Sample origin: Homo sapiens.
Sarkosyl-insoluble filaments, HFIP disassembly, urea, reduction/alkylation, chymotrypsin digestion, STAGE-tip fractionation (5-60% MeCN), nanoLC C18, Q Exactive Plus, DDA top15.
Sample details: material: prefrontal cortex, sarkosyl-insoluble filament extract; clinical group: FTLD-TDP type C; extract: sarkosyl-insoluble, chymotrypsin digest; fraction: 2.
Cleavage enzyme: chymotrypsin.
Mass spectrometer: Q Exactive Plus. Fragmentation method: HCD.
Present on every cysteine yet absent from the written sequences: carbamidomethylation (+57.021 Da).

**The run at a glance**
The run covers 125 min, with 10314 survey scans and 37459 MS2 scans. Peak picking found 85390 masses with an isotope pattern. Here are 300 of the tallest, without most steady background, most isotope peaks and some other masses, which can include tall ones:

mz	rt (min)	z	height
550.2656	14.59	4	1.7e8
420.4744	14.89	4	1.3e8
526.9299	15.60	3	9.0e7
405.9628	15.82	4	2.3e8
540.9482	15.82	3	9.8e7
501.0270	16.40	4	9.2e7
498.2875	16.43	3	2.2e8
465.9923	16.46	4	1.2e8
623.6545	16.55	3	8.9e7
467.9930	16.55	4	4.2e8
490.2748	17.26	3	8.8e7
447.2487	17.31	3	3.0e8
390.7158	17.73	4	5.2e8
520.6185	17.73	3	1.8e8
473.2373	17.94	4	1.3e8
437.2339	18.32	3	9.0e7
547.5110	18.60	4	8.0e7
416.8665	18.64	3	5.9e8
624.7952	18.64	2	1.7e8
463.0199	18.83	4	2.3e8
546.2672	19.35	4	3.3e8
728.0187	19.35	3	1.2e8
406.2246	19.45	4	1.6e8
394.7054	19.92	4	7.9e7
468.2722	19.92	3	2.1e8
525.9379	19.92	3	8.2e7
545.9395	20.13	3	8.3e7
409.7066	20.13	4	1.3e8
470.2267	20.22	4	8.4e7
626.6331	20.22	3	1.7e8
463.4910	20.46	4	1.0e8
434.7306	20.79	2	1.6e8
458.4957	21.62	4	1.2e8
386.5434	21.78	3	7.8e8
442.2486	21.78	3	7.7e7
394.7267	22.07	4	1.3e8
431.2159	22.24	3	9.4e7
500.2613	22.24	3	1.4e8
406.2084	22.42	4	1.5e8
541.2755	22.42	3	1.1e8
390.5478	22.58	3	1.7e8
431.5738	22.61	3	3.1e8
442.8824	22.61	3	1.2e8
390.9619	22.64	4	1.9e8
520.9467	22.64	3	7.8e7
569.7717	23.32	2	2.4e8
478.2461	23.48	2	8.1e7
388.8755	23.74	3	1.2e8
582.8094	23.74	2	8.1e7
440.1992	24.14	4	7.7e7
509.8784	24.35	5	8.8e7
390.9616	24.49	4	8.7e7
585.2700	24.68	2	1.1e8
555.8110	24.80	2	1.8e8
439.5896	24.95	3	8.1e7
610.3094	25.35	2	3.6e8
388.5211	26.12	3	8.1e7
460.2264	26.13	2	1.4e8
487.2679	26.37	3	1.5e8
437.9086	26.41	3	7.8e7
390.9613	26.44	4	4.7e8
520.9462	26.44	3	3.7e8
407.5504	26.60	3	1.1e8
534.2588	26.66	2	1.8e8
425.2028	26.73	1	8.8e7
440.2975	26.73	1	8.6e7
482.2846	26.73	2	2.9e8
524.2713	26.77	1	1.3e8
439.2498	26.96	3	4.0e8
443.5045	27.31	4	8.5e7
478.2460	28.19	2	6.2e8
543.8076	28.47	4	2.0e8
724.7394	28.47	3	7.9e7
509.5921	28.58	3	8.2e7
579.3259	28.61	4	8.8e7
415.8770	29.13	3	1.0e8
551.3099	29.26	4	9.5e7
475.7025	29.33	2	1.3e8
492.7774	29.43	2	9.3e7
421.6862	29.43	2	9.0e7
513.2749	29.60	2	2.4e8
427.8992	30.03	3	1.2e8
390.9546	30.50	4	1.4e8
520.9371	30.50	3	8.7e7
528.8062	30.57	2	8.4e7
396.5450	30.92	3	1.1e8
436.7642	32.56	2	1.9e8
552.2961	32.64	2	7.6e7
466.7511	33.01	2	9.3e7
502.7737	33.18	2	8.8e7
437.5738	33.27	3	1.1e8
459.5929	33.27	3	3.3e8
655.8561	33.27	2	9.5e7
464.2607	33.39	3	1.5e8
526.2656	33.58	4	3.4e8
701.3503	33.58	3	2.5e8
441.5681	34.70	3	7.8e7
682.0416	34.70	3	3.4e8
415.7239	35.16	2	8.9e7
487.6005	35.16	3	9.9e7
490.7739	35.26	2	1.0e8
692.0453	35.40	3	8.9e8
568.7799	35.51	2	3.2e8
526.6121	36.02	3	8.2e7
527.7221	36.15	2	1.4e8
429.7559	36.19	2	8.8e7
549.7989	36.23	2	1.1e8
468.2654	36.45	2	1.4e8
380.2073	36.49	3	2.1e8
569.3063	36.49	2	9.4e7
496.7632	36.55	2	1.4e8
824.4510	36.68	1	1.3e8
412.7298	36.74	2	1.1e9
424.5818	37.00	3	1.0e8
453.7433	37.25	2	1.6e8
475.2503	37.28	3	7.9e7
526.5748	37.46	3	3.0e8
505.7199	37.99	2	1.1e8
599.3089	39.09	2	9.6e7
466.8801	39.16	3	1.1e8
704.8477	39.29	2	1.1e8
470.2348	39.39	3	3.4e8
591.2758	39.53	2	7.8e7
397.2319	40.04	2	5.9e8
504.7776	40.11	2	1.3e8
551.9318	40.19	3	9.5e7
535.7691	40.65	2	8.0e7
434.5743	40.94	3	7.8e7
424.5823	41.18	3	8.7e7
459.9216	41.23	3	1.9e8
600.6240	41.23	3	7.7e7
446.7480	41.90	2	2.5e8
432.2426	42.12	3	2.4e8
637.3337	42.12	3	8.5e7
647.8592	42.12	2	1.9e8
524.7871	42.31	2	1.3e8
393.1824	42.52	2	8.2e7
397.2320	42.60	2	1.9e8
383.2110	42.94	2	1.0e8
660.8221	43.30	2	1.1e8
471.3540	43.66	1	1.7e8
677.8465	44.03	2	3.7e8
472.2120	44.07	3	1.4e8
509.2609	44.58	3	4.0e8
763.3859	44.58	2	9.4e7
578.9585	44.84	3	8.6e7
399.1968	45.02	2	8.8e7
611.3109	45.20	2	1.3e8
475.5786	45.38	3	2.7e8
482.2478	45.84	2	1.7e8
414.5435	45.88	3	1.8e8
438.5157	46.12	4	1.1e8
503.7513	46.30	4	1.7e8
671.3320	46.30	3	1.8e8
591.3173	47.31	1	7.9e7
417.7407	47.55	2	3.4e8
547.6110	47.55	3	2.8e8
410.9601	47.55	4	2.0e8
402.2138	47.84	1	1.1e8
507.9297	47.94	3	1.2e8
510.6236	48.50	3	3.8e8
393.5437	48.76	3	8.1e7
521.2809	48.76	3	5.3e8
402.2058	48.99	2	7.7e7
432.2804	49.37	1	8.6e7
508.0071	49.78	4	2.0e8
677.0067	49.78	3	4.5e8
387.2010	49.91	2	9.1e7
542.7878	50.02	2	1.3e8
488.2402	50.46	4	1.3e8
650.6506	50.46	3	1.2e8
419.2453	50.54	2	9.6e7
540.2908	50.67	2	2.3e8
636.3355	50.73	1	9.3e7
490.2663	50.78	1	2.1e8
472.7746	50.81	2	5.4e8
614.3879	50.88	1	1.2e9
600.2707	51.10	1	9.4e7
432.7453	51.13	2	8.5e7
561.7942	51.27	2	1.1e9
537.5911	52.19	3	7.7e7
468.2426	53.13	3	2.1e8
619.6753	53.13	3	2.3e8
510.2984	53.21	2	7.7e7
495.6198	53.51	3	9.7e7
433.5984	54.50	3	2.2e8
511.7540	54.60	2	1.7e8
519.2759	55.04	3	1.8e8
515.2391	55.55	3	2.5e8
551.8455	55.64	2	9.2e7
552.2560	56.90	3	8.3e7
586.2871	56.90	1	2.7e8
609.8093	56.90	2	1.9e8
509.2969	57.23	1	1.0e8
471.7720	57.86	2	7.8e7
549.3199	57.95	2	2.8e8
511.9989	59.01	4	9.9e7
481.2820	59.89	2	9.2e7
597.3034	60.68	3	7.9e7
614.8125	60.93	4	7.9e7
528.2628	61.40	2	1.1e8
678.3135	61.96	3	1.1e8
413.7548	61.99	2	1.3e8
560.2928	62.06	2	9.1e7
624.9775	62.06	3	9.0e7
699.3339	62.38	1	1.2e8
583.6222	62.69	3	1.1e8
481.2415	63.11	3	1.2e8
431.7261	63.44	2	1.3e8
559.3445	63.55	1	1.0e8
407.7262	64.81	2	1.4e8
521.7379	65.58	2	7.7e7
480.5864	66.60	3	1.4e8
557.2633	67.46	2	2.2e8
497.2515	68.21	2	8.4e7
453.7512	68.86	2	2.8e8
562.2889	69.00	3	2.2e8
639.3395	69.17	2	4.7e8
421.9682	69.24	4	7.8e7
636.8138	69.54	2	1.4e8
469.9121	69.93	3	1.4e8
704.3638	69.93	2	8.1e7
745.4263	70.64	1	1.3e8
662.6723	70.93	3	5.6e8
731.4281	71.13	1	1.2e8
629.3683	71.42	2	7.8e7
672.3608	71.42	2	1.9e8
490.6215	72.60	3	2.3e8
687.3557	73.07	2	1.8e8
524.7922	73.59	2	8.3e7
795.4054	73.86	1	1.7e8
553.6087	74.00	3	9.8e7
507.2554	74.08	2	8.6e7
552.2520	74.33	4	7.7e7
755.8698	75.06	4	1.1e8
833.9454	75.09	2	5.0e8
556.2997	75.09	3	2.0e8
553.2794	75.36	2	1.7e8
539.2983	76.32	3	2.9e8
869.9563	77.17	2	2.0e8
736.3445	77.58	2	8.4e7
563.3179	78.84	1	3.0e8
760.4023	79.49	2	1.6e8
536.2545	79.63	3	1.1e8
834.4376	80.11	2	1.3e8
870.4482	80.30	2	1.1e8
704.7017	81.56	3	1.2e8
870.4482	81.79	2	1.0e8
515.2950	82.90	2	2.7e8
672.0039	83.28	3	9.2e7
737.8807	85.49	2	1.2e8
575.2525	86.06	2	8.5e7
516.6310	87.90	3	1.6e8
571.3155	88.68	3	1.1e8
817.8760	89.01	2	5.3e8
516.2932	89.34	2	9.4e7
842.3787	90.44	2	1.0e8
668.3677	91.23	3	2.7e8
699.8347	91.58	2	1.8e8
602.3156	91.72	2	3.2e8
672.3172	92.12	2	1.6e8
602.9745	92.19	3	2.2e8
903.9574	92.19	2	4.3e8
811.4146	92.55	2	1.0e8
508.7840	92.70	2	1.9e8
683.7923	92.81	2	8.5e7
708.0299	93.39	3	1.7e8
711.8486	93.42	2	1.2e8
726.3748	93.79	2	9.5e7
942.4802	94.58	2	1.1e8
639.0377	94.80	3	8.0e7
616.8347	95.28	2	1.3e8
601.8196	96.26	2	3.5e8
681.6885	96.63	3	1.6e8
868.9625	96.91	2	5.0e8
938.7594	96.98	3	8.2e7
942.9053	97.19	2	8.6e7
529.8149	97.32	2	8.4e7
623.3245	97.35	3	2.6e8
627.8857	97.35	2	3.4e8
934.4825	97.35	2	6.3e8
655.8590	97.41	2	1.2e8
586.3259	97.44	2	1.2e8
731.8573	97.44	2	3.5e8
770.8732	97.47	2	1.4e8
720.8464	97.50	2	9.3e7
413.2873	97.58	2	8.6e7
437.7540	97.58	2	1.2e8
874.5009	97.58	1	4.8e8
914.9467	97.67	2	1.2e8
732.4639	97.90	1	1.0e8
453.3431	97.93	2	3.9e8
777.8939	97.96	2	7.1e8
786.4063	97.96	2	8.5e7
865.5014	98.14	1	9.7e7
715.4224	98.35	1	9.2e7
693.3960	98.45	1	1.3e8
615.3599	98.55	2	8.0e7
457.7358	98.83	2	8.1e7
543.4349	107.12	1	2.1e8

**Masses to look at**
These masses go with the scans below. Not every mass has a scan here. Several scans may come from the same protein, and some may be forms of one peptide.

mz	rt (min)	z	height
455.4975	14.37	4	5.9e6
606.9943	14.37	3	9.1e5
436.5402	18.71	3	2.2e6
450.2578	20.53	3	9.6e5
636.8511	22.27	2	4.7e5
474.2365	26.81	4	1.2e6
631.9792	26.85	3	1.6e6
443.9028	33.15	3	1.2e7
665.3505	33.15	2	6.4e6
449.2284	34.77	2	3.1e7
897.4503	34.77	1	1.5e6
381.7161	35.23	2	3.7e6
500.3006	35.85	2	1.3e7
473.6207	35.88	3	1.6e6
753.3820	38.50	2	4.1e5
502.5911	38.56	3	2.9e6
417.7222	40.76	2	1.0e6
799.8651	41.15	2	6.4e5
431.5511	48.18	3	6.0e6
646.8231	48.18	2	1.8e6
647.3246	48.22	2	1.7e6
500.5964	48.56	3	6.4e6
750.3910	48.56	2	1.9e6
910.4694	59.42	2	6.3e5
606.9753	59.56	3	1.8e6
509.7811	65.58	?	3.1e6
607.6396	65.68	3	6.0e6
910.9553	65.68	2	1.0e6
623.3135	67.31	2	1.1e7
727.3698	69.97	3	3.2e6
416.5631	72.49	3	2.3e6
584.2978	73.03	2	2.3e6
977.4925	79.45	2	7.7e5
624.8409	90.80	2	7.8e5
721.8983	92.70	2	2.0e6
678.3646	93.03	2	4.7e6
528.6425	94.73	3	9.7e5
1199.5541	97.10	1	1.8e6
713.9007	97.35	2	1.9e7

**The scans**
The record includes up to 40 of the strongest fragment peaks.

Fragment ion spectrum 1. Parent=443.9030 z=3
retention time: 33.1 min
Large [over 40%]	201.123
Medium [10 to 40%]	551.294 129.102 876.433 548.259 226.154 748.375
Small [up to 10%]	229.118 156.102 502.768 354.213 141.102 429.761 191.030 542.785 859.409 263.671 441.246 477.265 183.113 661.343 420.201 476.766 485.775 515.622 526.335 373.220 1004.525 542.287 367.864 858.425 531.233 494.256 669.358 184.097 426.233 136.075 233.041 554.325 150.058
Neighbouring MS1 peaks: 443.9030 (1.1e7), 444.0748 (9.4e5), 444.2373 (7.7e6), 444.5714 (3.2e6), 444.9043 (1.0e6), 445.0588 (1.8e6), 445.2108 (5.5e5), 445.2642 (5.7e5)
Proposed sequence: DIPKQSIQRNM
Confidence: 99%
From: Actin-related protein 2/3 complex subunit 1A (ARPC1A, Q92747)
Marked peaks:
150.06: y(1)+
201.12: a(2)+
226.15: internal PK
229.12: b(2)+
354.21: internal PKQ
367.86: y(9)+++
420.20: y(3)+
441.25: internal PKQS
494.26: y(8)-NH3++
502.77: y(8)++
531.23: y(4)-NH3+
542.29: y(9)-H2O++
542.79: y(9)-NH3++
548.26: y(4)+
551.29: y(9)++
554.33: internal PKQSI
661.34: y(5)+
669.36: b(6)+
748.38: y(6)+
858.43: y(7)-H2O+
859.41: y(7)-NH3+
876.43: y(7)+
1004.53: y(8)+

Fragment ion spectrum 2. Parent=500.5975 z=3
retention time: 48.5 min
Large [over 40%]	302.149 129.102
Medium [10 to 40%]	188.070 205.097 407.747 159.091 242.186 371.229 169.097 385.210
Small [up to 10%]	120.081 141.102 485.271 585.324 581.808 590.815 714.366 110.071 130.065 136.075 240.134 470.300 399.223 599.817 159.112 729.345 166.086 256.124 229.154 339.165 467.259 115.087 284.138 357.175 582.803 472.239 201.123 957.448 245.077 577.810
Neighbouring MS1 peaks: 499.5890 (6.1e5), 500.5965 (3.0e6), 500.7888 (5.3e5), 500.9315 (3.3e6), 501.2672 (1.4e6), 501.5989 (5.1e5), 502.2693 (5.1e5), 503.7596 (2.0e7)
Proposed sequence: IKEVDEKPASTPW
Confidence: 99%
From: Actin-related protein 2/3 complex subunit 1A (ARPC1A, Q92747)
Marked peaks:
141.10: internal PA-CO
159.09: immonium W
169.10: internal PA
205.10: y(1)+
242.19: b(2)+
245.08: internal DE
284.14: y(2)-H2O+
302.15: y(2)+
357.18: internal PAST
371.23: b(3)+
470.30: b(4)+
472.24: internal KEVD
585.32: b(5)+
590.82: b(11)-H2O++
599.82: b(11)++
714.37: b(6)+

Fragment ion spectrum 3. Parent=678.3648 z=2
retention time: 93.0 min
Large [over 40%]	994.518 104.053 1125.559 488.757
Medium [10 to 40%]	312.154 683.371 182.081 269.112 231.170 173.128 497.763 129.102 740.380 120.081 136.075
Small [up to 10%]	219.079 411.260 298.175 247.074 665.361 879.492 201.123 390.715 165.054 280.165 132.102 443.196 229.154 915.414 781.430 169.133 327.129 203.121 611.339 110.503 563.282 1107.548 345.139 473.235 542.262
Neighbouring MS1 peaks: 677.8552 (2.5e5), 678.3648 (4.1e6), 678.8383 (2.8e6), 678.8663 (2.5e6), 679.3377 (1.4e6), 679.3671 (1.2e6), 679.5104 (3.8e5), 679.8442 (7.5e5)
Proposed sequence: GGTEKPLPVDMVL
Confidence: 99%
From: Aquaporin-4 (AQP4, P55087)
Marked peaks:
104.05: immonium M
132.10: y(1)+
219.08: internal DM-CO
231.17: y(2)+
247.07: internal DM
312.15: internal PVD
327.13: b(4)-H2O+
345.14: b(4)+
390.72: b(8)++
443.20: internal PVDM
473.24: b(5)+
488.76: b(10)-H2O++
497.76: b(10)++
542.26: internal PVDMV
563.28: b(11)++
665.36: b(7)-H2O+
683.37: b(7)+
879.49: b(9)+
994.52: b(10)+
1107.55: b(11)-H2O+
1125.56: b(11)+

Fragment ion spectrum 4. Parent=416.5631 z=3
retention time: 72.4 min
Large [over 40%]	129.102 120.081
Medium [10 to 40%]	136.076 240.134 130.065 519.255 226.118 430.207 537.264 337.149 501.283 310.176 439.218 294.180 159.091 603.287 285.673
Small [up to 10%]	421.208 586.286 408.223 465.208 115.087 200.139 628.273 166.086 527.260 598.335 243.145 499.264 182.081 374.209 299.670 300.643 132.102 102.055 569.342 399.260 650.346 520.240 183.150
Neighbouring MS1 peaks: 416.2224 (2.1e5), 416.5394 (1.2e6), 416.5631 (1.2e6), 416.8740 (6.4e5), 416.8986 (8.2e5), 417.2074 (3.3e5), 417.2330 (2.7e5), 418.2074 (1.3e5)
Proposed sequence: VKWSPLENKF
Confidence: 99%
From: Actin-related protein 2/3 complex subunit 1A (ARPC1A, Q92747)
Marked peaks:
102.06: immonium E
120.08: immonium F
159.09: immonium W
166.09: y(1)+
294.18: y(2)+
299.67: b(5)++
374.21: y(6)++
408.22: y(3)+
499.26: internal KWSP
501.28: b(4)+
519.26: y(4)-H2O+
520.24: y(4)-NH3+
537.26: y(4)+
598.34: b(5)+
650.35: y(5)+

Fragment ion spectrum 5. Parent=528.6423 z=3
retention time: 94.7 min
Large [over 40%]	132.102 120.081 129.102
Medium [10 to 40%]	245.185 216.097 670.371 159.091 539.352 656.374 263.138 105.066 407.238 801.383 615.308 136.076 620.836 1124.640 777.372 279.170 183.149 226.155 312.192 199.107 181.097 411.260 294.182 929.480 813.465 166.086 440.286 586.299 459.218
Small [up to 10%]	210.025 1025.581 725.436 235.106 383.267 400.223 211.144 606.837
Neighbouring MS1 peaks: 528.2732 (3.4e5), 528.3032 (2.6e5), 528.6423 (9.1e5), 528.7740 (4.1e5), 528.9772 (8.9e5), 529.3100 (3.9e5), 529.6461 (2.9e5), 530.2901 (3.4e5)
Proposed sequence: SQKDGVWKPTLVIL
Confidence: 99%
From: Actin-related protein 2/3 complex subunit 1A (ARPC1A, Q92747)
Marked peaks:
132.10: y(1)+
159.09: immonium W
216.10: b(2)+
245.19: y(2)+
294.18: internal PTL-H2O
312.19: internal PTL
383.27: y(7)-H2O++
411.26: internal PTLV
440.29: internal KPTL
459.22: b(4)+
615.31: b(6)+
620.84: b(11)++
670.37: b(12)++
801.38: b(7)+
929.48: b(8)+

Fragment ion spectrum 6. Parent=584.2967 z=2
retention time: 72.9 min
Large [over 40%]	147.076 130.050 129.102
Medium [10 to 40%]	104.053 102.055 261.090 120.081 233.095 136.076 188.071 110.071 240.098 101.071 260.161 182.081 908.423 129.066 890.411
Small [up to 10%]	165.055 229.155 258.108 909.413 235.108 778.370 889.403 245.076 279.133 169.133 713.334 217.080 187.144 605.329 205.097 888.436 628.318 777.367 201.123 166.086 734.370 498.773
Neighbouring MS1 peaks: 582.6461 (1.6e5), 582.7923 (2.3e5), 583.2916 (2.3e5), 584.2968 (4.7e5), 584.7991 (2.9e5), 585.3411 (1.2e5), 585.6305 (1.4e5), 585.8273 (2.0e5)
Proposed sequence: DFKTLESSIQ
Confidence: 90%
From: Actin-related protein 2/3 complex subunit 1A (ARPC1A, Q92747)
Marked peaks:
101.07: immonium Q
102.06: immonium E
120.08: immonium F
129.07: y(1)-H2O+
130.05: y(1)-NH3+
147.08: y(1)+
235.11: a(2)+
260.16: y(2)+
605.33: b(5)+
734.37: b(6)+

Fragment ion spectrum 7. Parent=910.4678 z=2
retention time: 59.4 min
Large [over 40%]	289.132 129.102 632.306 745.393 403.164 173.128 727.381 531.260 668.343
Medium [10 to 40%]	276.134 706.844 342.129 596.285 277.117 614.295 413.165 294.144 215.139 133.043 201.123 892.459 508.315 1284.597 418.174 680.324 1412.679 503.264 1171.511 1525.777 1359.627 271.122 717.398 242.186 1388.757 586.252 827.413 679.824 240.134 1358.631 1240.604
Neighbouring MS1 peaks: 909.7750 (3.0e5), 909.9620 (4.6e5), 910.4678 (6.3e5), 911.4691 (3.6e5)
Proposed sequence: KLPPKSEVSSDEDIQF as its M+1 isotope
Confidence: 90%
From: Trifunctional enzyme subunit alpha, mitochondrial (HADHA, P40939)
Marked peaks:
242.19: b(2)+
276.13: y(2)-H2O+
277.12: y(2)-NH3+
294.14: y(2)+
706.84: b(13)++
827.41: b(15)++
1412.68: b(13)+
1525.78: b(14)+

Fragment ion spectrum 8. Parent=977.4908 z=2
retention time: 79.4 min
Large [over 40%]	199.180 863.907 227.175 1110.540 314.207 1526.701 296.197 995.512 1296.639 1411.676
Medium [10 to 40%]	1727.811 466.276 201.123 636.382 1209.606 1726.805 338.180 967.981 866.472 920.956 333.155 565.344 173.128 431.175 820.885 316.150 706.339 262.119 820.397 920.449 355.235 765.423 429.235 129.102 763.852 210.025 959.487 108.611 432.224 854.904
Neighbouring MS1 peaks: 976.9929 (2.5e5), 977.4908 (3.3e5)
Proposed sequence: LLSLDDSVDETEAVKRY as its M+1 isotope
Confidence: 99%
From: Serrate RNA effector molecule homolog (SRRT, Q9BXP5)
Marked peaks:
173.13: internal LS-CO
199.18: a(2)+
201.12: internal LS
227.18: b(2)+
296.20: b(3)-H2O+
314.21: b(3)+
316.15: internal SLD
338.18: y(2)+
429.24: internal LSLD
431.18: internal SLDD
466.28: y(3)+
565.34: y(4)+
636.38: y(5)+
706.34: y(12)++
763.85: y(13)++
765.42: y(6)+
820.40: y(14)++
854.90: y(15)-H2O++
863.91: y(15)++
866.47: y(7)+
920.45: y(16)++
920.96: y(16)++ isotope
967.98: precursor-H2O++
995.51: y(8)+
1110.54: y(9)+
1209.61: y(10)+
1296.64: y(11)+
1411.68: y(12)+
1526.70: y(13)+
1726.81: y(15)+
1727.81: y(15)+ isotope

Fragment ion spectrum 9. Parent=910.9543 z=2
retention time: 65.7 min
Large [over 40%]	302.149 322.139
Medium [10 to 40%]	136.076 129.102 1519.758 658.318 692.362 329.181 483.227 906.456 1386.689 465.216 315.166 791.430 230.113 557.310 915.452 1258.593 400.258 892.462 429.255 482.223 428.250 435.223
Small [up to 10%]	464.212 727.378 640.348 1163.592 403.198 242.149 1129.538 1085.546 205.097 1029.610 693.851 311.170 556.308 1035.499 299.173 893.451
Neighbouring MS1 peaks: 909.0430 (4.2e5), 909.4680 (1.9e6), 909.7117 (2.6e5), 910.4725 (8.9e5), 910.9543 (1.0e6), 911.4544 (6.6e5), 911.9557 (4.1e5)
Relative to scan 2, the neutral mass is about 321.12 Da heavier. Recurring here: that scan's y(1)+ and y(2)+. Moved by the same mass: that scan's b(3)+ to 692.36 (b(6)+ here), b(4)+ to 791.43 (b(7)+ here), b(5)+ to 906.46 (b(8)+ here), b(6)+ to 1035.50 (b(9)+ here).
Proposed sequence: SAYIKEVDEKPASTPW
Confidence: 99%
From: Actin-related protein 2/3 complex subunit 1A (ARPC1A, Q92747)
Marked peaks:
136.08: immonium Y
205.10: y(1)+
302.15: y(2)+
322.14: b(3)+
403.20: y(3)+
435.22: b(4)+
658.32: y(6)+
692.36: b(6)+
693.85: y(12)++
791.43: b(7)+
906.46: b(8)+
915.45: y(8)+
1035.50: b(9)+
1163.59: b(10)+
1258.59: y(11)+
1386.69: y(12)+
1519.76: b(14)+

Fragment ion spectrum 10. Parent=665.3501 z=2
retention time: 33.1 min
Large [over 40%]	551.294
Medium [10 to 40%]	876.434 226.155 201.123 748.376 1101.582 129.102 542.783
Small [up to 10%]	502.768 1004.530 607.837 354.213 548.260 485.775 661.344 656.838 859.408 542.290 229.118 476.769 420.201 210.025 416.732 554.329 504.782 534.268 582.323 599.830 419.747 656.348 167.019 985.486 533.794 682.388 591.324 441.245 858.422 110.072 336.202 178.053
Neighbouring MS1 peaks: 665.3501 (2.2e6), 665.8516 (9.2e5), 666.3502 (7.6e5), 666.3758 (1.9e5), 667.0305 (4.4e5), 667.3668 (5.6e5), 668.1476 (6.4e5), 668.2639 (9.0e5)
Same neutral mass as scan 1, at another charge and at about the same time. Recurring here: scan 1's y(3)+, y(4)+, y(5)+, y(6)+, y(7)+, y(8)+, y(8)++ and y(9)++.
Proposed sequence: DIPKQSIQRNM
Confidence: 99%
From: Actin-related protein 2/3 complex subunit 1A (ARPC1A, Q92747)
Marked peaks:
201.12: a(2)+
226.16: internal PK
229.12: b(2)+
354.21: internal PKQ
420.20: y(3)+
441.25: internal PKQS
502.77: y(8)++
542.29: y(9)-H2O++
542.78: y(9)-NH3++
548.26: y(4)+
551.29: y(9)++
554.33: a(5)+
582.32: b(5)+
607.84: y(10)++
656.35: precursor-H2O++
656.84: precursor-NH3++
661.34: y(5)+
682.39: internal PKQSIQ
748.38: y(6)+
858.42: y(7)-H2O+
859.41: y(7)-NH3+
876.43: y(7)+
1004.53: y(8)+
1101.58: y(9)+

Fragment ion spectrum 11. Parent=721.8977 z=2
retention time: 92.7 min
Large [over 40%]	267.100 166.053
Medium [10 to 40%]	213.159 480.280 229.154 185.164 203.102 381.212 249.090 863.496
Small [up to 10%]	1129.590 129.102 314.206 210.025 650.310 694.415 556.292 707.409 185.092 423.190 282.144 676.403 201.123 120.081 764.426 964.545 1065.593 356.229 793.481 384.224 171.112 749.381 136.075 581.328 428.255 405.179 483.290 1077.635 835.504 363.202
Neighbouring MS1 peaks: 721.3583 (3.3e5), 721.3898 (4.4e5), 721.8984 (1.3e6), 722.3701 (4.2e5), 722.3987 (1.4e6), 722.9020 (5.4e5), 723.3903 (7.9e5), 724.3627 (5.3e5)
Proposed sequence: LVTPPSVVGGLGVTM(ox)
Confidence: 99%
From: Aquaporin-4 (AQP4, P55087)
Marked peaks:
166.05: y(1)+
171.11: internal GL
185.09: internal PS
185.16: a(2)+
201.12: internal VT
203.10: y(2)-CH4SO+
213.16: b(2)+
249.09: y(2)-H2O+
267.10: y(2)+
282.14: internal PPS
314.21: b(3)+
381.21: internal PPSV
405.18: y(4)-H2O+
423.19: y(4)+
480.28: internal PPSVV
650.31: y(7)+
676.40: b(7)-H2O+
694.42: b(7)+
749.38: y(8)+
793.48: b(8)+
1065.59: y(12)-CH4SO+
1077.64: b(12)+
1129.59: y(12)+

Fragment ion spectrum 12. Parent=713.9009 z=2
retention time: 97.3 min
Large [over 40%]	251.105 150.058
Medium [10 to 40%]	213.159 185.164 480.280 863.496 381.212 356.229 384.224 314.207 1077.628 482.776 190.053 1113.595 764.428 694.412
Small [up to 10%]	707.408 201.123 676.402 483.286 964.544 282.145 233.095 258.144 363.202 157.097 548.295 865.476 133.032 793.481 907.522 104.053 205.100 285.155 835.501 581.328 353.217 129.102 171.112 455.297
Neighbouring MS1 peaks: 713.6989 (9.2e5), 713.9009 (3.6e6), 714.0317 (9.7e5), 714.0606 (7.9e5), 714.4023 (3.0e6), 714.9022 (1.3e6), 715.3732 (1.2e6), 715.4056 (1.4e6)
Compared with scan 11, the neutral mass is about 15.99 Da lighter. Recurring here: scan 11's b(2)+, b(3)+, b(7)+, b(8)+ and b(12)+. Shifted by that mass: that scan's y(1)+ to 150.06, y(2)+ to 251.11, y(12)+ to 1113.60.
Proposed sequence: LVTPPSVVGGLGVTM
Confidence: 95%
From: Aquaporin-4 (AQP4, P55087)
Marked peaks:
104.05: immonium M
129.10: internal VG-CO
150.06: y(1)+
157.10: internal VG
171.11: internal GL
185.16: a(2)+
201.12: internal VT
213.16: b(2)+
233.10: y(2)-H2O+
251.11: y(2)+
258.14: internal GVT
282.15: internal PPS
285.16: internal GGLG
314.21: b(3)+
381.21: internal PPSV
480.28: internal PPSVV
676.40: b(7)-H2O+
694.41: b(7)+
793.48: b(8)+
907.52: b(10)+
1077.63: b(12)+
1113.60: y(12)+

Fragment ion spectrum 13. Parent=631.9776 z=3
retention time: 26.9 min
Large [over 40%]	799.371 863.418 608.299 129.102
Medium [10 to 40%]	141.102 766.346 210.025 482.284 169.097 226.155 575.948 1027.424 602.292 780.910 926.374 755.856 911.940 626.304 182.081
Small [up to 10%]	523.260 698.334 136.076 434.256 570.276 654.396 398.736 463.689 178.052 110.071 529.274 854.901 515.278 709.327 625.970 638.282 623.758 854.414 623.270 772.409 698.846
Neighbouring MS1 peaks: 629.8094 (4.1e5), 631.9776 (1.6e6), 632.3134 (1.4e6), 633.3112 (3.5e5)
Proposed sequence: APKSDRIVTCGADRNAY
Confidence: 99%
From: Actin-related protein 2/3 complex subunit 1A (ARPC1A, Q92747)
Marked peaks:
136.08: immonium Y
141.10: a(2)+
169.10: b(2)+
182.08: y(1)+
226.16: internal PK
434.26: b(8)++
463.69: y(8)++
523.26: y(4)+
575.95: y(15)+++
608.30: y(16)+++
625.97: precursor-H2O+++
626.30: precursor-NH3+++
638.28: y(5)+
698.33: y(12)++
709.33: y(6)+
755.86: y(13)++
766.35: y(7)+
799.37: y(14)++
854.41: y(15)-H2O++
854.90: y(15)-NH3++
863.42: y(15)++
911.94: y(16)++
926.37: y(8)+
1027.42: y(9)+

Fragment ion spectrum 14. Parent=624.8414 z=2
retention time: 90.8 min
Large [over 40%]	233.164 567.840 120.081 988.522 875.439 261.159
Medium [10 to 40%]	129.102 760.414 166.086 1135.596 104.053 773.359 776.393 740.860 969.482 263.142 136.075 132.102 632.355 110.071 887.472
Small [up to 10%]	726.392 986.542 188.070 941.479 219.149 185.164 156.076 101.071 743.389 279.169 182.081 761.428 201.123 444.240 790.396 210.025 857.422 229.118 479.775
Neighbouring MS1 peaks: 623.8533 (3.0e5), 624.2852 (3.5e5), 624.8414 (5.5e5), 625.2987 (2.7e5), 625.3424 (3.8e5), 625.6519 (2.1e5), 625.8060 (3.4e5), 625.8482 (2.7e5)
Proposed sequence: IFIDQNRVML
Confidence: 99%
From: Translation factor GUF1, mitochondrial (GUF1, Q8N442)
Marked peaks:
101.07: immonium Q
104.05: immonium M
120.08: immonium F
132.10: y(1)+
201.12: internal ID-CO
229.12: internal ID
233.16: a(2)+
261.16: b(2)+
263.14: y(2)+
444.24: b(7)++
632.36: y(5)+
743.39: y(6)-NH3+
760.41: y(6)+
857.42: y(7)-H2O+
875.44: y(7)+
887.47: b(7)+
986.54: b(8)+
988.52: y(8)+
1135.60: y(9)+

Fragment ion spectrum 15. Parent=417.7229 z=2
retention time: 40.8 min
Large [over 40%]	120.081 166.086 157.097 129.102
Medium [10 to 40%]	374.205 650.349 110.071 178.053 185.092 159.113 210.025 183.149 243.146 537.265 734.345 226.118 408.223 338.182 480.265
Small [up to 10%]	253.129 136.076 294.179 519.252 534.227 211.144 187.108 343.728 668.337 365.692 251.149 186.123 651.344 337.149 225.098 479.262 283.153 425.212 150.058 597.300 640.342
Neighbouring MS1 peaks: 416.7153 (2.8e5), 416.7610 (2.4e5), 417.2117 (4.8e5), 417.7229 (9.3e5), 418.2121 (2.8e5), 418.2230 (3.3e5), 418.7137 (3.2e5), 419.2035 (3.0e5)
Relative to scan 4, this peptide measures about 413.24 Da lighter. Shared peaks include scan 4's y(1)+, y(2)+, y(3)+, y(4)+, y(5)+ and y(6)++.
Proposed sequence: SPLENKF
Confidence: 99%
From: Actin-related protein 2/3 complex subunit 1A (ARPC1A, Q92747)
Marked peaks:
120.08: immonium F
157.10: a(2)+
166.09: y(1)+
183.15: internal PL-CO
185.09: b(2)+
211.14: internal PL
243.15: internal NK
294.18: y(2)+
365.69: y(6)-NH3++
374.21: y(6)++
408.22: y(3)+
519.25: y(4)-H2O+
537.27: y(4)+
650.35: y(5)+
651.34: b(6)-H2O+

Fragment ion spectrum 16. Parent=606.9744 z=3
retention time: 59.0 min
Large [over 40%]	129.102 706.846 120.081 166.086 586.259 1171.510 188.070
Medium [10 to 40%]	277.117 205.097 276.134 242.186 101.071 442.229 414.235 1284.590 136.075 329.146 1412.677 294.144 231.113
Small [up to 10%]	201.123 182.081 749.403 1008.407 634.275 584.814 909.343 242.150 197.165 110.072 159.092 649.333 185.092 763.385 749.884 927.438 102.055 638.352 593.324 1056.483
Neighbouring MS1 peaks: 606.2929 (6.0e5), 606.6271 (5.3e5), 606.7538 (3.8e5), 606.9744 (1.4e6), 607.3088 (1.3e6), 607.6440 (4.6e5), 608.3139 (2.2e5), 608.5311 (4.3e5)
Proposed sequence: KLPPKSEVSSDEDIQF
Confidence: 90%
From: Trifunctional enzyme subunit alpha, mitochondrial (HADHA, P40939)
Marked peaks:
101.07: immonium Q
102.06: immonium E
120.08: immonium F
166.09: y(1)+
242.19: b(2)+
276.13: y(2)-H2O+
277.12: y(2)-NH3+
294.14: y(2)+
442.23: internal PKSE
584.81: b(11)++
634.28: y(5)-NH3+
638.35: internal PPKSEV
649.33: b(12)++
706.85: b(13)++
763.39: b(14)++
1412.68: b(13)+

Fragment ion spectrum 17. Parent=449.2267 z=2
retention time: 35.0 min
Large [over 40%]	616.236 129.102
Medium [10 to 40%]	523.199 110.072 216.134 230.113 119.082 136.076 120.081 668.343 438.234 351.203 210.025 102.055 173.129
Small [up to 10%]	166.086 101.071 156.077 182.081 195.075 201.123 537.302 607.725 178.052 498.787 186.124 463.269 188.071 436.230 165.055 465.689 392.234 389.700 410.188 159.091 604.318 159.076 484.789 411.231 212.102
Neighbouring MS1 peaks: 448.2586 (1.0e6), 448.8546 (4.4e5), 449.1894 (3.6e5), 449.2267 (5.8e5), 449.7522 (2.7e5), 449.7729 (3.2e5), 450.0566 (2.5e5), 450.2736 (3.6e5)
Proposed sequence: TQMVSKGF
Confidence: 99%
From: Trifunctional enzyme subunit alpha, mitochondrial (HADHA, P40939)
Marked peaks:
101.07: immonium Q
120.08: immonium F
166.09: y(1)+
212.10: b(2)-H2O+
230.11: b(2)+
351.20: y(3)+
389.70: y(7)-H2O++
438.23: y(4)+
537.30: y(5)+
668.34: y(6)+

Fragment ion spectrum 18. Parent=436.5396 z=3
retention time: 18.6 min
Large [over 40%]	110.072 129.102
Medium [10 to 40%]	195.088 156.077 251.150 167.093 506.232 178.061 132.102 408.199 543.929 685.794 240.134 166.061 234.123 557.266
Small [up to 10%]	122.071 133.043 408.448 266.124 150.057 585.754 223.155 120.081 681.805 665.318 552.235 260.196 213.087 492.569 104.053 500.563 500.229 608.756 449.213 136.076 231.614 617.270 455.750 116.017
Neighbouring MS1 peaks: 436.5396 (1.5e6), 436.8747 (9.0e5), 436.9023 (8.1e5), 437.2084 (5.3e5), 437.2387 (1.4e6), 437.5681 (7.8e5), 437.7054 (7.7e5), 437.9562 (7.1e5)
Proposed sequence: GHPDVHIMQHH
Confidence: 99%
From: Serrate RNA effector molecule homolog (SRRT, Q9BXP5)
Marked peaks:
104.05: immonium M
110.07: immonium H
156.08: y(1)+
167.09: a(2)+
195.09: b(2)+
213.09: internal PD
223.16: internal HI-CO
251.15: internal HI
266.12: internal QH
449.21: internal HPDV
500.23: y(8)-NH3++
506.23: b(5)+
552.24: y(4)+
557.27: y(9)++
665.32: y(5)+

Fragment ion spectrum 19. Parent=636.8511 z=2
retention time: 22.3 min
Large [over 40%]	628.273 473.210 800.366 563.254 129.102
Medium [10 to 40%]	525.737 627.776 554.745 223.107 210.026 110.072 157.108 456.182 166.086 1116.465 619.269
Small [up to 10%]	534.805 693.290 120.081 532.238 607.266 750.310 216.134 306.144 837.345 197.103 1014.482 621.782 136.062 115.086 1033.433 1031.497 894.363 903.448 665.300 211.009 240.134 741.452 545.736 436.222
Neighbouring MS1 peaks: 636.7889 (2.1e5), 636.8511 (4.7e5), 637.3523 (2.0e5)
Proposed sequence: KIQKDKPETW
Confidence: 90%
From: Methylsterol monooxygenase 1 (MSMO1, Q15800)
Marked peaks:
306.14: y(2)+
532.24: y(4)+
534.81: b(9)++
741.45: b(6)+
903.45: y(7)+
1014.48: y(8)-NH3+
1031.50: y(8)+
Another precursor seems to contribute: RGGSDGYGSGRGF (2+), giving y(1)+ 166.09, y(2)+ 223.11, b(5)+ 473.21, b(7)+ 693.29, b(8)+ 750.31, y(8)+ 800.37, b(9)+ 837.35, b(10)+ 894.36, y(12)+ 1116.47

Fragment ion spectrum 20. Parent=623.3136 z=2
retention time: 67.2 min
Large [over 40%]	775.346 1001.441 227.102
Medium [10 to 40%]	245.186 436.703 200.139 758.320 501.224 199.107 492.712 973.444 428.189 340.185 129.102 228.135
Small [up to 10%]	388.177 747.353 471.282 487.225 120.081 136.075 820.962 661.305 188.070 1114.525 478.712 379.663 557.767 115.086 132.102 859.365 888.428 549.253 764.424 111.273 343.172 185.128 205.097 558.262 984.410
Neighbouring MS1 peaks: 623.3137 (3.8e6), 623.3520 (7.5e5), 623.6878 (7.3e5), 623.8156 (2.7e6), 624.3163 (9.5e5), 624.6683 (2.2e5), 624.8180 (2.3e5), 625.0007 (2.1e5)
Proposed sequence: GERFGGGNPELL
Confidence: 99%
From: Trifunctional enzyme subunit alpha, mitochondrial (HADHA, P40939)
Marked peaks:
120.08: immonium F
132.10: y(1)+
199.11: internal PE-CO
205.10: internal FG
227.10: internal PE
245.19: y(2)+
340.19: internal PEL
343.17: b(3)+
379.66: b(8)-NH3++
388.18: b(8)++
428.19: b(9)-NH3++
436.70: b(9)++
471.28: y(4)+
492.71: b(10)-NH3++
501.22: b(10)++
549.25: b(11)-NH3++
557.77: b(11)++
661.31: b(7)+
747.35: a(8)+
758.32: b(8)-NH3+
775.35: b(8)+
973.44: a(10)+
984.41: b(10)-NH3+
1001.44: b(10)+
1114.53: b(11)+

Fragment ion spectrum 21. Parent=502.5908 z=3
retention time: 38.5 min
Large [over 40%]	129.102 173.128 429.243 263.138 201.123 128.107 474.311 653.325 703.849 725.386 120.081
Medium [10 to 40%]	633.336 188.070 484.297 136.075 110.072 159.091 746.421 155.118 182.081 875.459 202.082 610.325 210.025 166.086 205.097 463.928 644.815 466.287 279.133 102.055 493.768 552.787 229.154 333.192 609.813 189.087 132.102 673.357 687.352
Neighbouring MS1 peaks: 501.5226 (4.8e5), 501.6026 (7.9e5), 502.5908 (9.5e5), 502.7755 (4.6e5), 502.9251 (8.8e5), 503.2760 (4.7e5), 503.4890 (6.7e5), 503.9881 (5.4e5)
Proposed sequence: VTSNTQELGKDKW
Confidence: 99%
From: Serrate RNA effector molecule homolog (SRRT, Q9BXP5)
Marked peaks:
102.06: immonium E
159.09: immonium W
173.13: a(2)+
201.12: b(2)+
205.10: y(1)+
333.19: y(2)+
429.24: internal GKDK
552.79: y(9)++
609.81: y(10)++
633.34: y(5)+
644.82: y(11)-NH3++
653.33: y(11)++
703.85: y(12)++
746.42: y(6)+
875.46: y(7)+

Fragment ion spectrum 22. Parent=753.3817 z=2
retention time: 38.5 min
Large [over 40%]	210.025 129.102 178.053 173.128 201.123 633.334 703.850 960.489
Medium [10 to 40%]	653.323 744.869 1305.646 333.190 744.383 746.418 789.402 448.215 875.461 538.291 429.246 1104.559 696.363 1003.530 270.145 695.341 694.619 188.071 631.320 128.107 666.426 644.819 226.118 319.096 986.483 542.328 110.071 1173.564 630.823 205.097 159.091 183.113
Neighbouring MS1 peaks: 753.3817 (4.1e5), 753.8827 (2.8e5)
Same neutral mass as scan 21, at another charge and at about the same time. Shared peaks include scan 21's b(2)+, y(1)+, y(2)+, y(5)+, y(6)+, y(7)+, y(11)++ and y(12)++.
Proposed sequence: VTSNTQELGKDKW
Confidence: 99%
From: Serrate RNA effector molecule homolog (SRRT, Q9BXP5)
Marked peaks:
159.09: immonium W
173.13: a(2)+
183.11: b(2)-H2O+
201.12: b(2)+
205.10: y(1)+
270.15: b(3)-H2O+
333.19: y(2)+
429.25: internal GKDK
448.22: y(3)+
633.33: y(5)+
644.82: y(11)-NH3++
653.32: y(11)++
695.34: y(12)-NH3++
703.85: y(12)++
744.38: precursor-H2O++
744.87: precursor-NH3++
746.42: y(6)+
875.46: y(7)+
986.48: y(8)-NH3+
1003.53: y(8)+
1104.56: y(9)+
1173.56: b(11)+
1305.65: y(11)+

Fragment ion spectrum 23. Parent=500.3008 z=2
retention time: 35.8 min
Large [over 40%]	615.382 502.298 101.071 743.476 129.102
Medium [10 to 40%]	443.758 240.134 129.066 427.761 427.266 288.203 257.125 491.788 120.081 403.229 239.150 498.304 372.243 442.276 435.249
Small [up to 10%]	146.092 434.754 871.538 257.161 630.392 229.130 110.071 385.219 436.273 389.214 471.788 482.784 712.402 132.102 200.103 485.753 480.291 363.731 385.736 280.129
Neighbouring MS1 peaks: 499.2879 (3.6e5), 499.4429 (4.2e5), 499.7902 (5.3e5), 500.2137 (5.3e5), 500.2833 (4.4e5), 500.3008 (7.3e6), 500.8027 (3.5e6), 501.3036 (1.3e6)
Proposed sequence: GAQKIVDRL
Confidence: 99%
From: Trifunctional enzyme subunit alpha, mitochondrial (HADHA, P40939)
Marked peaks:
101.07: a(2)+
129.07: b(2)+
132.10: y(1)+
200.10: internal AQ
229.13: a(3)+
257.13: b(3)+
257.16: internal QK
288.20: y(2)+
363.73: y(6)-NH3++
372.24: y(6)++
385.22: b(4)+
403.23: y(3)+
427.27: y(7)-H2O++
427.76: y(7)-NH3++
434.75: b(8)++
436.27: y(7)++
471.79: y(8)++
480.29: b(5)-H2O+
491.79: precursor-NH3++
498.30: b(5)+
502.30: y(4)+
615.38: y(5)+
712.40: b(7)+
743.48: y(6)+
871.54: y(7)+

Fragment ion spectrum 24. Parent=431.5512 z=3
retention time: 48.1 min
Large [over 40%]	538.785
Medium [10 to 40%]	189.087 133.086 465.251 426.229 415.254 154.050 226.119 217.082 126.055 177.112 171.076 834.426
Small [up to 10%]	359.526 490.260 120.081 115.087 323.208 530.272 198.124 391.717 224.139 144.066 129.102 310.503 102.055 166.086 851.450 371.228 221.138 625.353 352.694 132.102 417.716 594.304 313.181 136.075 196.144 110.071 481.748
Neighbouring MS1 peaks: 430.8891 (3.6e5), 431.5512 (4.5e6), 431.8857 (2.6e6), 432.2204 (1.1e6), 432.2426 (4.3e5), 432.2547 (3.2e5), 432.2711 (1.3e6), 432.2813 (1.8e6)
Proposed sequence: SEPQPERRFF
Confidence: 99%
From: Serrate RNA effector molecule homolog (SRRT, Q9BXP5)
Marked peaks:
102.06: immonium E
120.08: immonium F
166.09: y(1)+
189.09: a(2)+
198.12: internal PQ-CO
217.08: b(2)+
226.12: internal PQ
313.18: y(4)++
359.53: y(8)+++
417.72: y(6)-NH3++
426.23: y(6)++
481.75: b(8)-H2O++
490.26: y(7)++
530.27: y(8)-NH3++
538.79: y(8)++
594.30: y(9)-H2O++
625.35: y(4)+
834.43: y(6)-NH3+
851.45: y(6)+

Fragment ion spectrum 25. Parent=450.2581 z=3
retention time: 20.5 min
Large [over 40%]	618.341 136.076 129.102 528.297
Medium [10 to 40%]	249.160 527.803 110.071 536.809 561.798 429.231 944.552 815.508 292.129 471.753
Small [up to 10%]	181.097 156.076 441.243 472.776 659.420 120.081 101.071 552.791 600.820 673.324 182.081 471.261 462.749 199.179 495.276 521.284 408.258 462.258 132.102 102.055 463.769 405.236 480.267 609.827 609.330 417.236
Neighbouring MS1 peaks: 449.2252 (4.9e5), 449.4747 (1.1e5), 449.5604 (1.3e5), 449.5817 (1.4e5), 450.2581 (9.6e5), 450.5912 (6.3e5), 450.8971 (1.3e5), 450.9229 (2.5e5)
Proposed sequence: IYQEGVKRKDL
Confidence: 99%
From: Trifunctional enzyme subunit alpha, mitochondrial (HADHA, P40939)
Marked peaks:
101.07: immonium Q
102.06: immonium E
132.10: y(1)+
136.08: immonium Y
249.16: a(2)+
292.13: internal YQ
408.26: y(7)++
472.78: y(8)++
527.80: y(9)-H2O++
528.30: y(9)-NH3++
536.81: y(9)++
600.82: b(10)-NH3++
609.33: b(10)++
609.83: y(10)-NH3++
618.34: y(10)++
659.42: y(5)+
673.32: b(6)-NH3+
815.51: y(7)+
944.55: y(8)+

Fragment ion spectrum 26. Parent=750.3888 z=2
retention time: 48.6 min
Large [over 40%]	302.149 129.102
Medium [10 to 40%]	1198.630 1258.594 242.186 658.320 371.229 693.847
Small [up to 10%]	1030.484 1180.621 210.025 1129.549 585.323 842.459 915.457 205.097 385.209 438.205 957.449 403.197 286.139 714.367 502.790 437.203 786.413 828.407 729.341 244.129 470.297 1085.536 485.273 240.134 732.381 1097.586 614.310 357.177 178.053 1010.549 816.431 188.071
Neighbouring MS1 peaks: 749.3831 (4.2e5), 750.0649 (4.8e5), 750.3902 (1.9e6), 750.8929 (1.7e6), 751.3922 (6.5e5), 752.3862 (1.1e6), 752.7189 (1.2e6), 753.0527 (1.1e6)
Same neutral mass as scan 2, in a different charge state and at about the same time. Shared peaks include scan 2's b(2)+, b(3)+, b(4)+, b(5)+, b(6)+, y(1)+ and y(2)+.
Proposed sequence: IKEVDEKPASTPW
Confidence: 99%
From: Actin-related protein 2/3 complex subunit 1A (ARPC1A, Q92747)
Marked peaks:
205.10: y(1)+
242.19: b(2)+
286.14: internal STP
302.15: y(2)+
357.18: internal PAST
371.23: b(3)+
403.20: y(3)+
470.30: b(4)+
585.32: b(5)+
658.32: y(6)+
693.85: y(12)++
714.37: b(6)+
786.41: y(7)+
842.46: b(7)+
915.46: y(8)+
1010.55: b(9)+
1030.48: y(9)+
1097.59: b(10)+
1129.55: y(10)+
1180.62: b(11)-H2O+
1198.63: b(11)+
1258.59: y(11)+

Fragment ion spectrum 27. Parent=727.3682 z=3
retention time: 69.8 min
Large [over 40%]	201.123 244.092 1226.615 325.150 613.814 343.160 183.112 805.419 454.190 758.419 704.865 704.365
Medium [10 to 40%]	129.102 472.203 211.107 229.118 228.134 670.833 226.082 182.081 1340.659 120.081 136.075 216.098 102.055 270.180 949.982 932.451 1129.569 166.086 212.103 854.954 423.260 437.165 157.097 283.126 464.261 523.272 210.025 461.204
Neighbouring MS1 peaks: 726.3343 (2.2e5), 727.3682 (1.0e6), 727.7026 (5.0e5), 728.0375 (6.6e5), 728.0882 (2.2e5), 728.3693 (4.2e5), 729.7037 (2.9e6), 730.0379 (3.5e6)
Proposed sequence: EVNEVGVLNPNEQPTHKLY
Confidence: 99%
From: Translation factor GUF1, mitochondrial (GUF1, Q8N442)
Marked peaks:
102.06: a(1)+
129.10: internal VG-CO
136.08: immonium Y
157.10: internal VG
182.08: y(1)+
201.12: a(2)+
211.11: b(2)-H2O+
212.10: internal NP
216.10: internal NE-CO
226.08: internal NE-H2O
228.13: internal LN
229.12: b(2)+
244.09: internal NE
270.18: internal GVL
325.15: b(3)-H2O+
343.16: b(3)+
423.26: y(3)+
454.19: b(4)-H2O+
464.26: internal PTHK
472.20: b(4)+
613.81: y(10)++
670.83: y(11)++
758.42: y(6)+
805.42: y(14)++
854.95: y(15)++
1129.57: y(9)+
1226.62: y(10)+
1340.66: y(11)+

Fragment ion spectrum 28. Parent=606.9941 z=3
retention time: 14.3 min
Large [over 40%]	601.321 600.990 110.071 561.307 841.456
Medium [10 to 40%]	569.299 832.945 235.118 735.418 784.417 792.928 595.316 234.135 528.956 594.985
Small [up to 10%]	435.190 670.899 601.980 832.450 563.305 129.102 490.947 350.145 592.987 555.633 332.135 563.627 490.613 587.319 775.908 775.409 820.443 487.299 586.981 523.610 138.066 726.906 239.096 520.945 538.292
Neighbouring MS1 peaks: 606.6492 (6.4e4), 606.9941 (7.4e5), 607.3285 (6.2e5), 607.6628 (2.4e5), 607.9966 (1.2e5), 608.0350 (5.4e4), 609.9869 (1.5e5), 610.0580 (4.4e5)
Proposed sequence: HPDEVGKRRQEARGAL
Confidence: 90%
From: Serrate RNA effector molecule homolog (SRRT, Q9BXP5)
Marked peaks:
110.07: immonium H
235.12: b(2)+
332.14: b(3)-H2O+
350.15: b(3)+
487.30: y(5)+
490.61: y(13)+++
490.95: y(13)+++ isotope
528.96: y(14)+++
538.29: b(9)++
561.31: y(15)+++
600.99: precursor-H2O+++
601.32: precursor-NH3+++
670.90: y(12)++
726.91: y(13)-NH3++
735.42: y(13)++
784.42: y(14)-NH3++
792.93: y(14)++
832.45: y(15)-H2O++
832.95: y(15)-NH3++
841.46: y(15)++

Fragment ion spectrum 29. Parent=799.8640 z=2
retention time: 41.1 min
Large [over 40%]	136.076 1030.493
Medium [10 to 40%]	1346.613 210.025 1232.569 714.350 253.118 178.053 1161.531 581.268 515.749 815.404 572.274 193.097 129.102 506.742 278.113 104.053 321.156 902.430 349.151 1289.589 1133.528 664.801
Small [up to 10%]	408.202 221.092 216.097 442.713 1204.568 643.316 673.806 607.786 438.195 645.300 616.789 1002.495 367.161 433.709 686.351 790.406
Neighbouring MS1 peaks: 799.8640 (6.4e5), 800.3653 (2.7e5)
Proposed sequence: RGVGSN(deam)AATSQMAGGYA
Confidence: 95%
From: Plasmolipin (PLLP, Q9Y342)
Marked peaks:
104.05: immonium M
136.08: immonium Y
193.10: internal GY-CO
216.10: internal SQ
221.09: internal GY
253.12: y(2)+
278.11: internal GGY
349.15: y(4)-H2O+
367.16: y(4)+
408.20: b(9)++
438.20: y(5)+
442.71: b(10)-H2O++
506.74: b(11)-H2O++
515.75: b(11)++
572.27: b(6)+
581.27: b(12)++
607.79: b(13)-H2O++
616.79: b(13)++
643.32: b(7)+
645.30: b(14)++
664.80: b(15)-H2O++
673.81: b(15)++
714.35: b(8)+
815.40: b(9)+
902.43: b(10)+
1002.50: a(11)+
1030.49: b(11)+
1161.53: b(12)+
1204.57: a(13)+
1232.57: b(13)+
1289.59: b(14)+
1346.61: b(15)+

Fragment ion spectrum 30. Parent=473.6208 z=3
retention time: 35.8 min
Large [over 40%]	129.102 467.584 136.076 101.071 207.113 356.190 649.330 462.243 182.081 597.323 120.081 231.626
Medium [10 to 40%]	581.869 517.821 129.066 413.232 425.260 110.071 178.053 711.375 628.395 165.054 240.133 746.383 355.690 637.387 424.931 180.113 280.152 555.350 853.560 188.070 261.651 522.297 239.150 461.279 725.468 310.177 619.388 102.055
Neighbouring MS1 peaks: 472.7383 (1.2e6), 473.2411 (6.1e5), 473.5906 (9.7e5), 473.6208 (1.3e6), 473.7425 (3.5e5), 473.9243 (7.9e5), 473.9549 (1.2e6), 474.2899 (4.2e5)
Proposed sequence: GAQKIVDRLKKY
Confidence: 99%
From: Trifunctional enzyme subunit alpha, mitochondrial (HADHA, P40939)
Marked peaks:
101.07: a(2)+
129.07: b(2)+
136.08: immonium Y
182.08: y(1)+
310.18: y(2)+
461.28: y(7)++
517.82: y(8)++
581.87: y(9)++
619.39: b(11)++
637.39: y(10)-NH3++

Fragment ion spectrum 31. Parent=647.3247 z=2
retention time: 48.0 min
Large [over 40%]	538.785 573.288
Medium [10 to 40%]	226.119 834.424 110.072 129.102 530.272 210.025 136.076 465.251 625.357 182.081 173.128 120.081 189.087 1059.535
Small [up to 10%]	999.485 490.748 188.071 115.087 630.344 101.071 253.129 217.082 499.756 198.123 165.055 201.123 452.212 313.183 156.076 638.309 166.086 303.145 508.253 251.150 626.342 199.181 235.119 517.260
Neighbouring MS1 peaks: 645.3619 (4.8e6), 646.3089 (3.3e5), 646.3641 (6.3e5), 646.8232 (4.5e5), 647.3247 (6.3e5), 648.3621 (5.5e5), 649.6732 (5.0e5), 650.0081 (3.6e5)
Proposed sequence: SEPQPERRFF as its M+1 isotope
Confidence: 90%
From: Serrate RNA effector molecule homolog (SRRT, Q9BXP5)
Marked peaks:
101.07: immonium Q
120.08: immonium F
166.09: y(1)+
189.09: a(2)+
217.08: b(2)+
452.21: internal EPQP
490.75: b(8)++
530.27: y(8)-NH3++
538.79: y(8)++
625.36: y(4)+
638.31: precursor-NH3++
834.42: y(6)-NH3+
1059.54: y(8)-NH3+

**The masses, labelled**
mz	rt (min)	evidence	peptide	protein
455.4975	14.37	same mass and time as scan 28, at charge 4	HPDEVGKRRQEARGAL	SRRT
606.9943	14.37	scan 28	HPDEVGKRRQEARGAL	SRRT
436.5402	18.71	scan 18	GHPDVHIMQHH	SRRT
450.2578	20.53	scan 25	IYQEGVKRKDL	HADHA
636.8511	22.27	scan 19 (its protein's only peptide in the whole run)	KIQKDKPETW	MSMO1 (rests on one peptide)
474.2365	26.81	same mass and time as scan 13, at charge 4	APKSDRIVTCGADRNAY	ARPC1A
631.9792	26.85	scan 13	APKSDRIVTCGADRNAY	ARPC1A
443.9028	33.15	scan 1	DIPKQSIQRNM	ARPC1A
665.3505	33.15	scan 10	DIPKQSIQRNM	ARPC1A
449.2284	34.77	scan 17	TQMVSKGF	HADHA
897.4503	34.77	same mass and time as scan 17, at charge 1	TQMVSKGF	HADHA
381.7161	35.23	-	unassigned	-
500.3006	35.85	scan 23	GAQKIVDRL	HADHA
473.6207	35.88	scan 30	GAQKIVDRLKKY	HADHA
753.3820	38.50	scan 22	VTSNTQELGKDKW	SRRT
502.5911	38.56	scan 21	VTSNTQELGKDKW	SRRT
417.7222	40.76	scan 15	SPLENKF	ARPC1A
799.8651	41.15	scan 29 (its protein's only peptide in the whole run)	RGVGSN(deam)AATSQMAGGYA	PLLP (rests on one peptide)
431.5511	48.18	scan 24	SEPQPERRFF	SRRT
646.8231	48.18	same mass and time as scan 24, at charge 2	SEPQPERRFF	SRRT
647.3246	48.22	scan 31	SEPQPERRFF as its M+1 isotope	SRRT
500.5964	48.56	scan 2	IKEVDEKPASTPW	ARPC1A
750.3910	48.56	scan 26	IKEVDEKPASTPW	ARPC1A
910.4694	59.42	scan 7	KLPPKSEVSSDEDIQF as its M+1 isotope	HADHA
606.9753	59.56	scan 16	KLPPKSEVSSDEDIQF	HADHA
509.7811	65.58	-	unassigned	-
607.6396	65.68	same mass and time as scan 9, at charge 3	SAYIKEVDEKPASTPW	ARPC1A
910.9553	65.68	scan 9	SAYIKEVDEKPASTPW	ARPC1A
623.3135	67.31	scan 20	GERFGGGNPELL	HADHA
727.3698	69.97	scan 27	EVNEVGVLNPNEQPTHKLY	GUF1
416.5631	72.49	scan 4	VKWSPLENKF	ARPC1A
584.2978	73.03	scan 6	DFKTLESSIQ	ARPC1A
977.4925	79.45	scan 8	LLSLDDSVDETEAVKRY as its M+1 isotope	SRRT
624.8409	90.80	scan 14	IFIDQNRVML	GUF1
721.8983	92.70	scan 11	LVTPPSVVGGLGVTM(ox)	AQP4
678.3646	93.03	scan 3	GGTEKPLPVDMVL	AQP4
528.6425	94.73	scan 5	SQKDGVWKPTLVIL	ARPC1A
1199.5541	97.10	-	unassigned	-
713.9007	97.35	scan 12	LVTPPSVVGGLGVTM	AQP4

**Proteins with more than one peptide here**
- Scans 1, 2, 4, 5, 6, 9, 10, 13, 15 and 26: 8 peptides of Actin-related protein 2/3 complex subunit 1A (ARPC1A, Q92747). These scans cover residues 61-77, 80-93, 102-111, 170-185, 287-297 and 356-365 of its 370 residues.
- Scans 3, 11 and 12: 2 peptides of Aquaporin-4 (AQP4, P55087). These scans cover residues 60-72 and 135-149 of its 323 residues.
- Scans 7, 16, 17, 20, 23, 25 and 30: 6 peptides of Trifunctional enzyme subunit alpha, mitochondrial (HADHA, P40939). These scans cover residues 608-627, 638-648, 660-675 and 725-736 of its 763 residues.
- Scans 8, 18, 21, 22, 24, 28 and 31: 5 peptides of Serrate RNA effector molecule homolog (SRRT, Q9BXP5). These scans cover residues 116-126, 156-172, 202-217, 453-462 and 701-713 of its 876 residues.
- Scans 14 and 27: 2 peptides of Translation factor GUF1, mitochondrial (GUF1, Q8N442). These scans cover residues 296-314 and 503-512 of its 669 residues.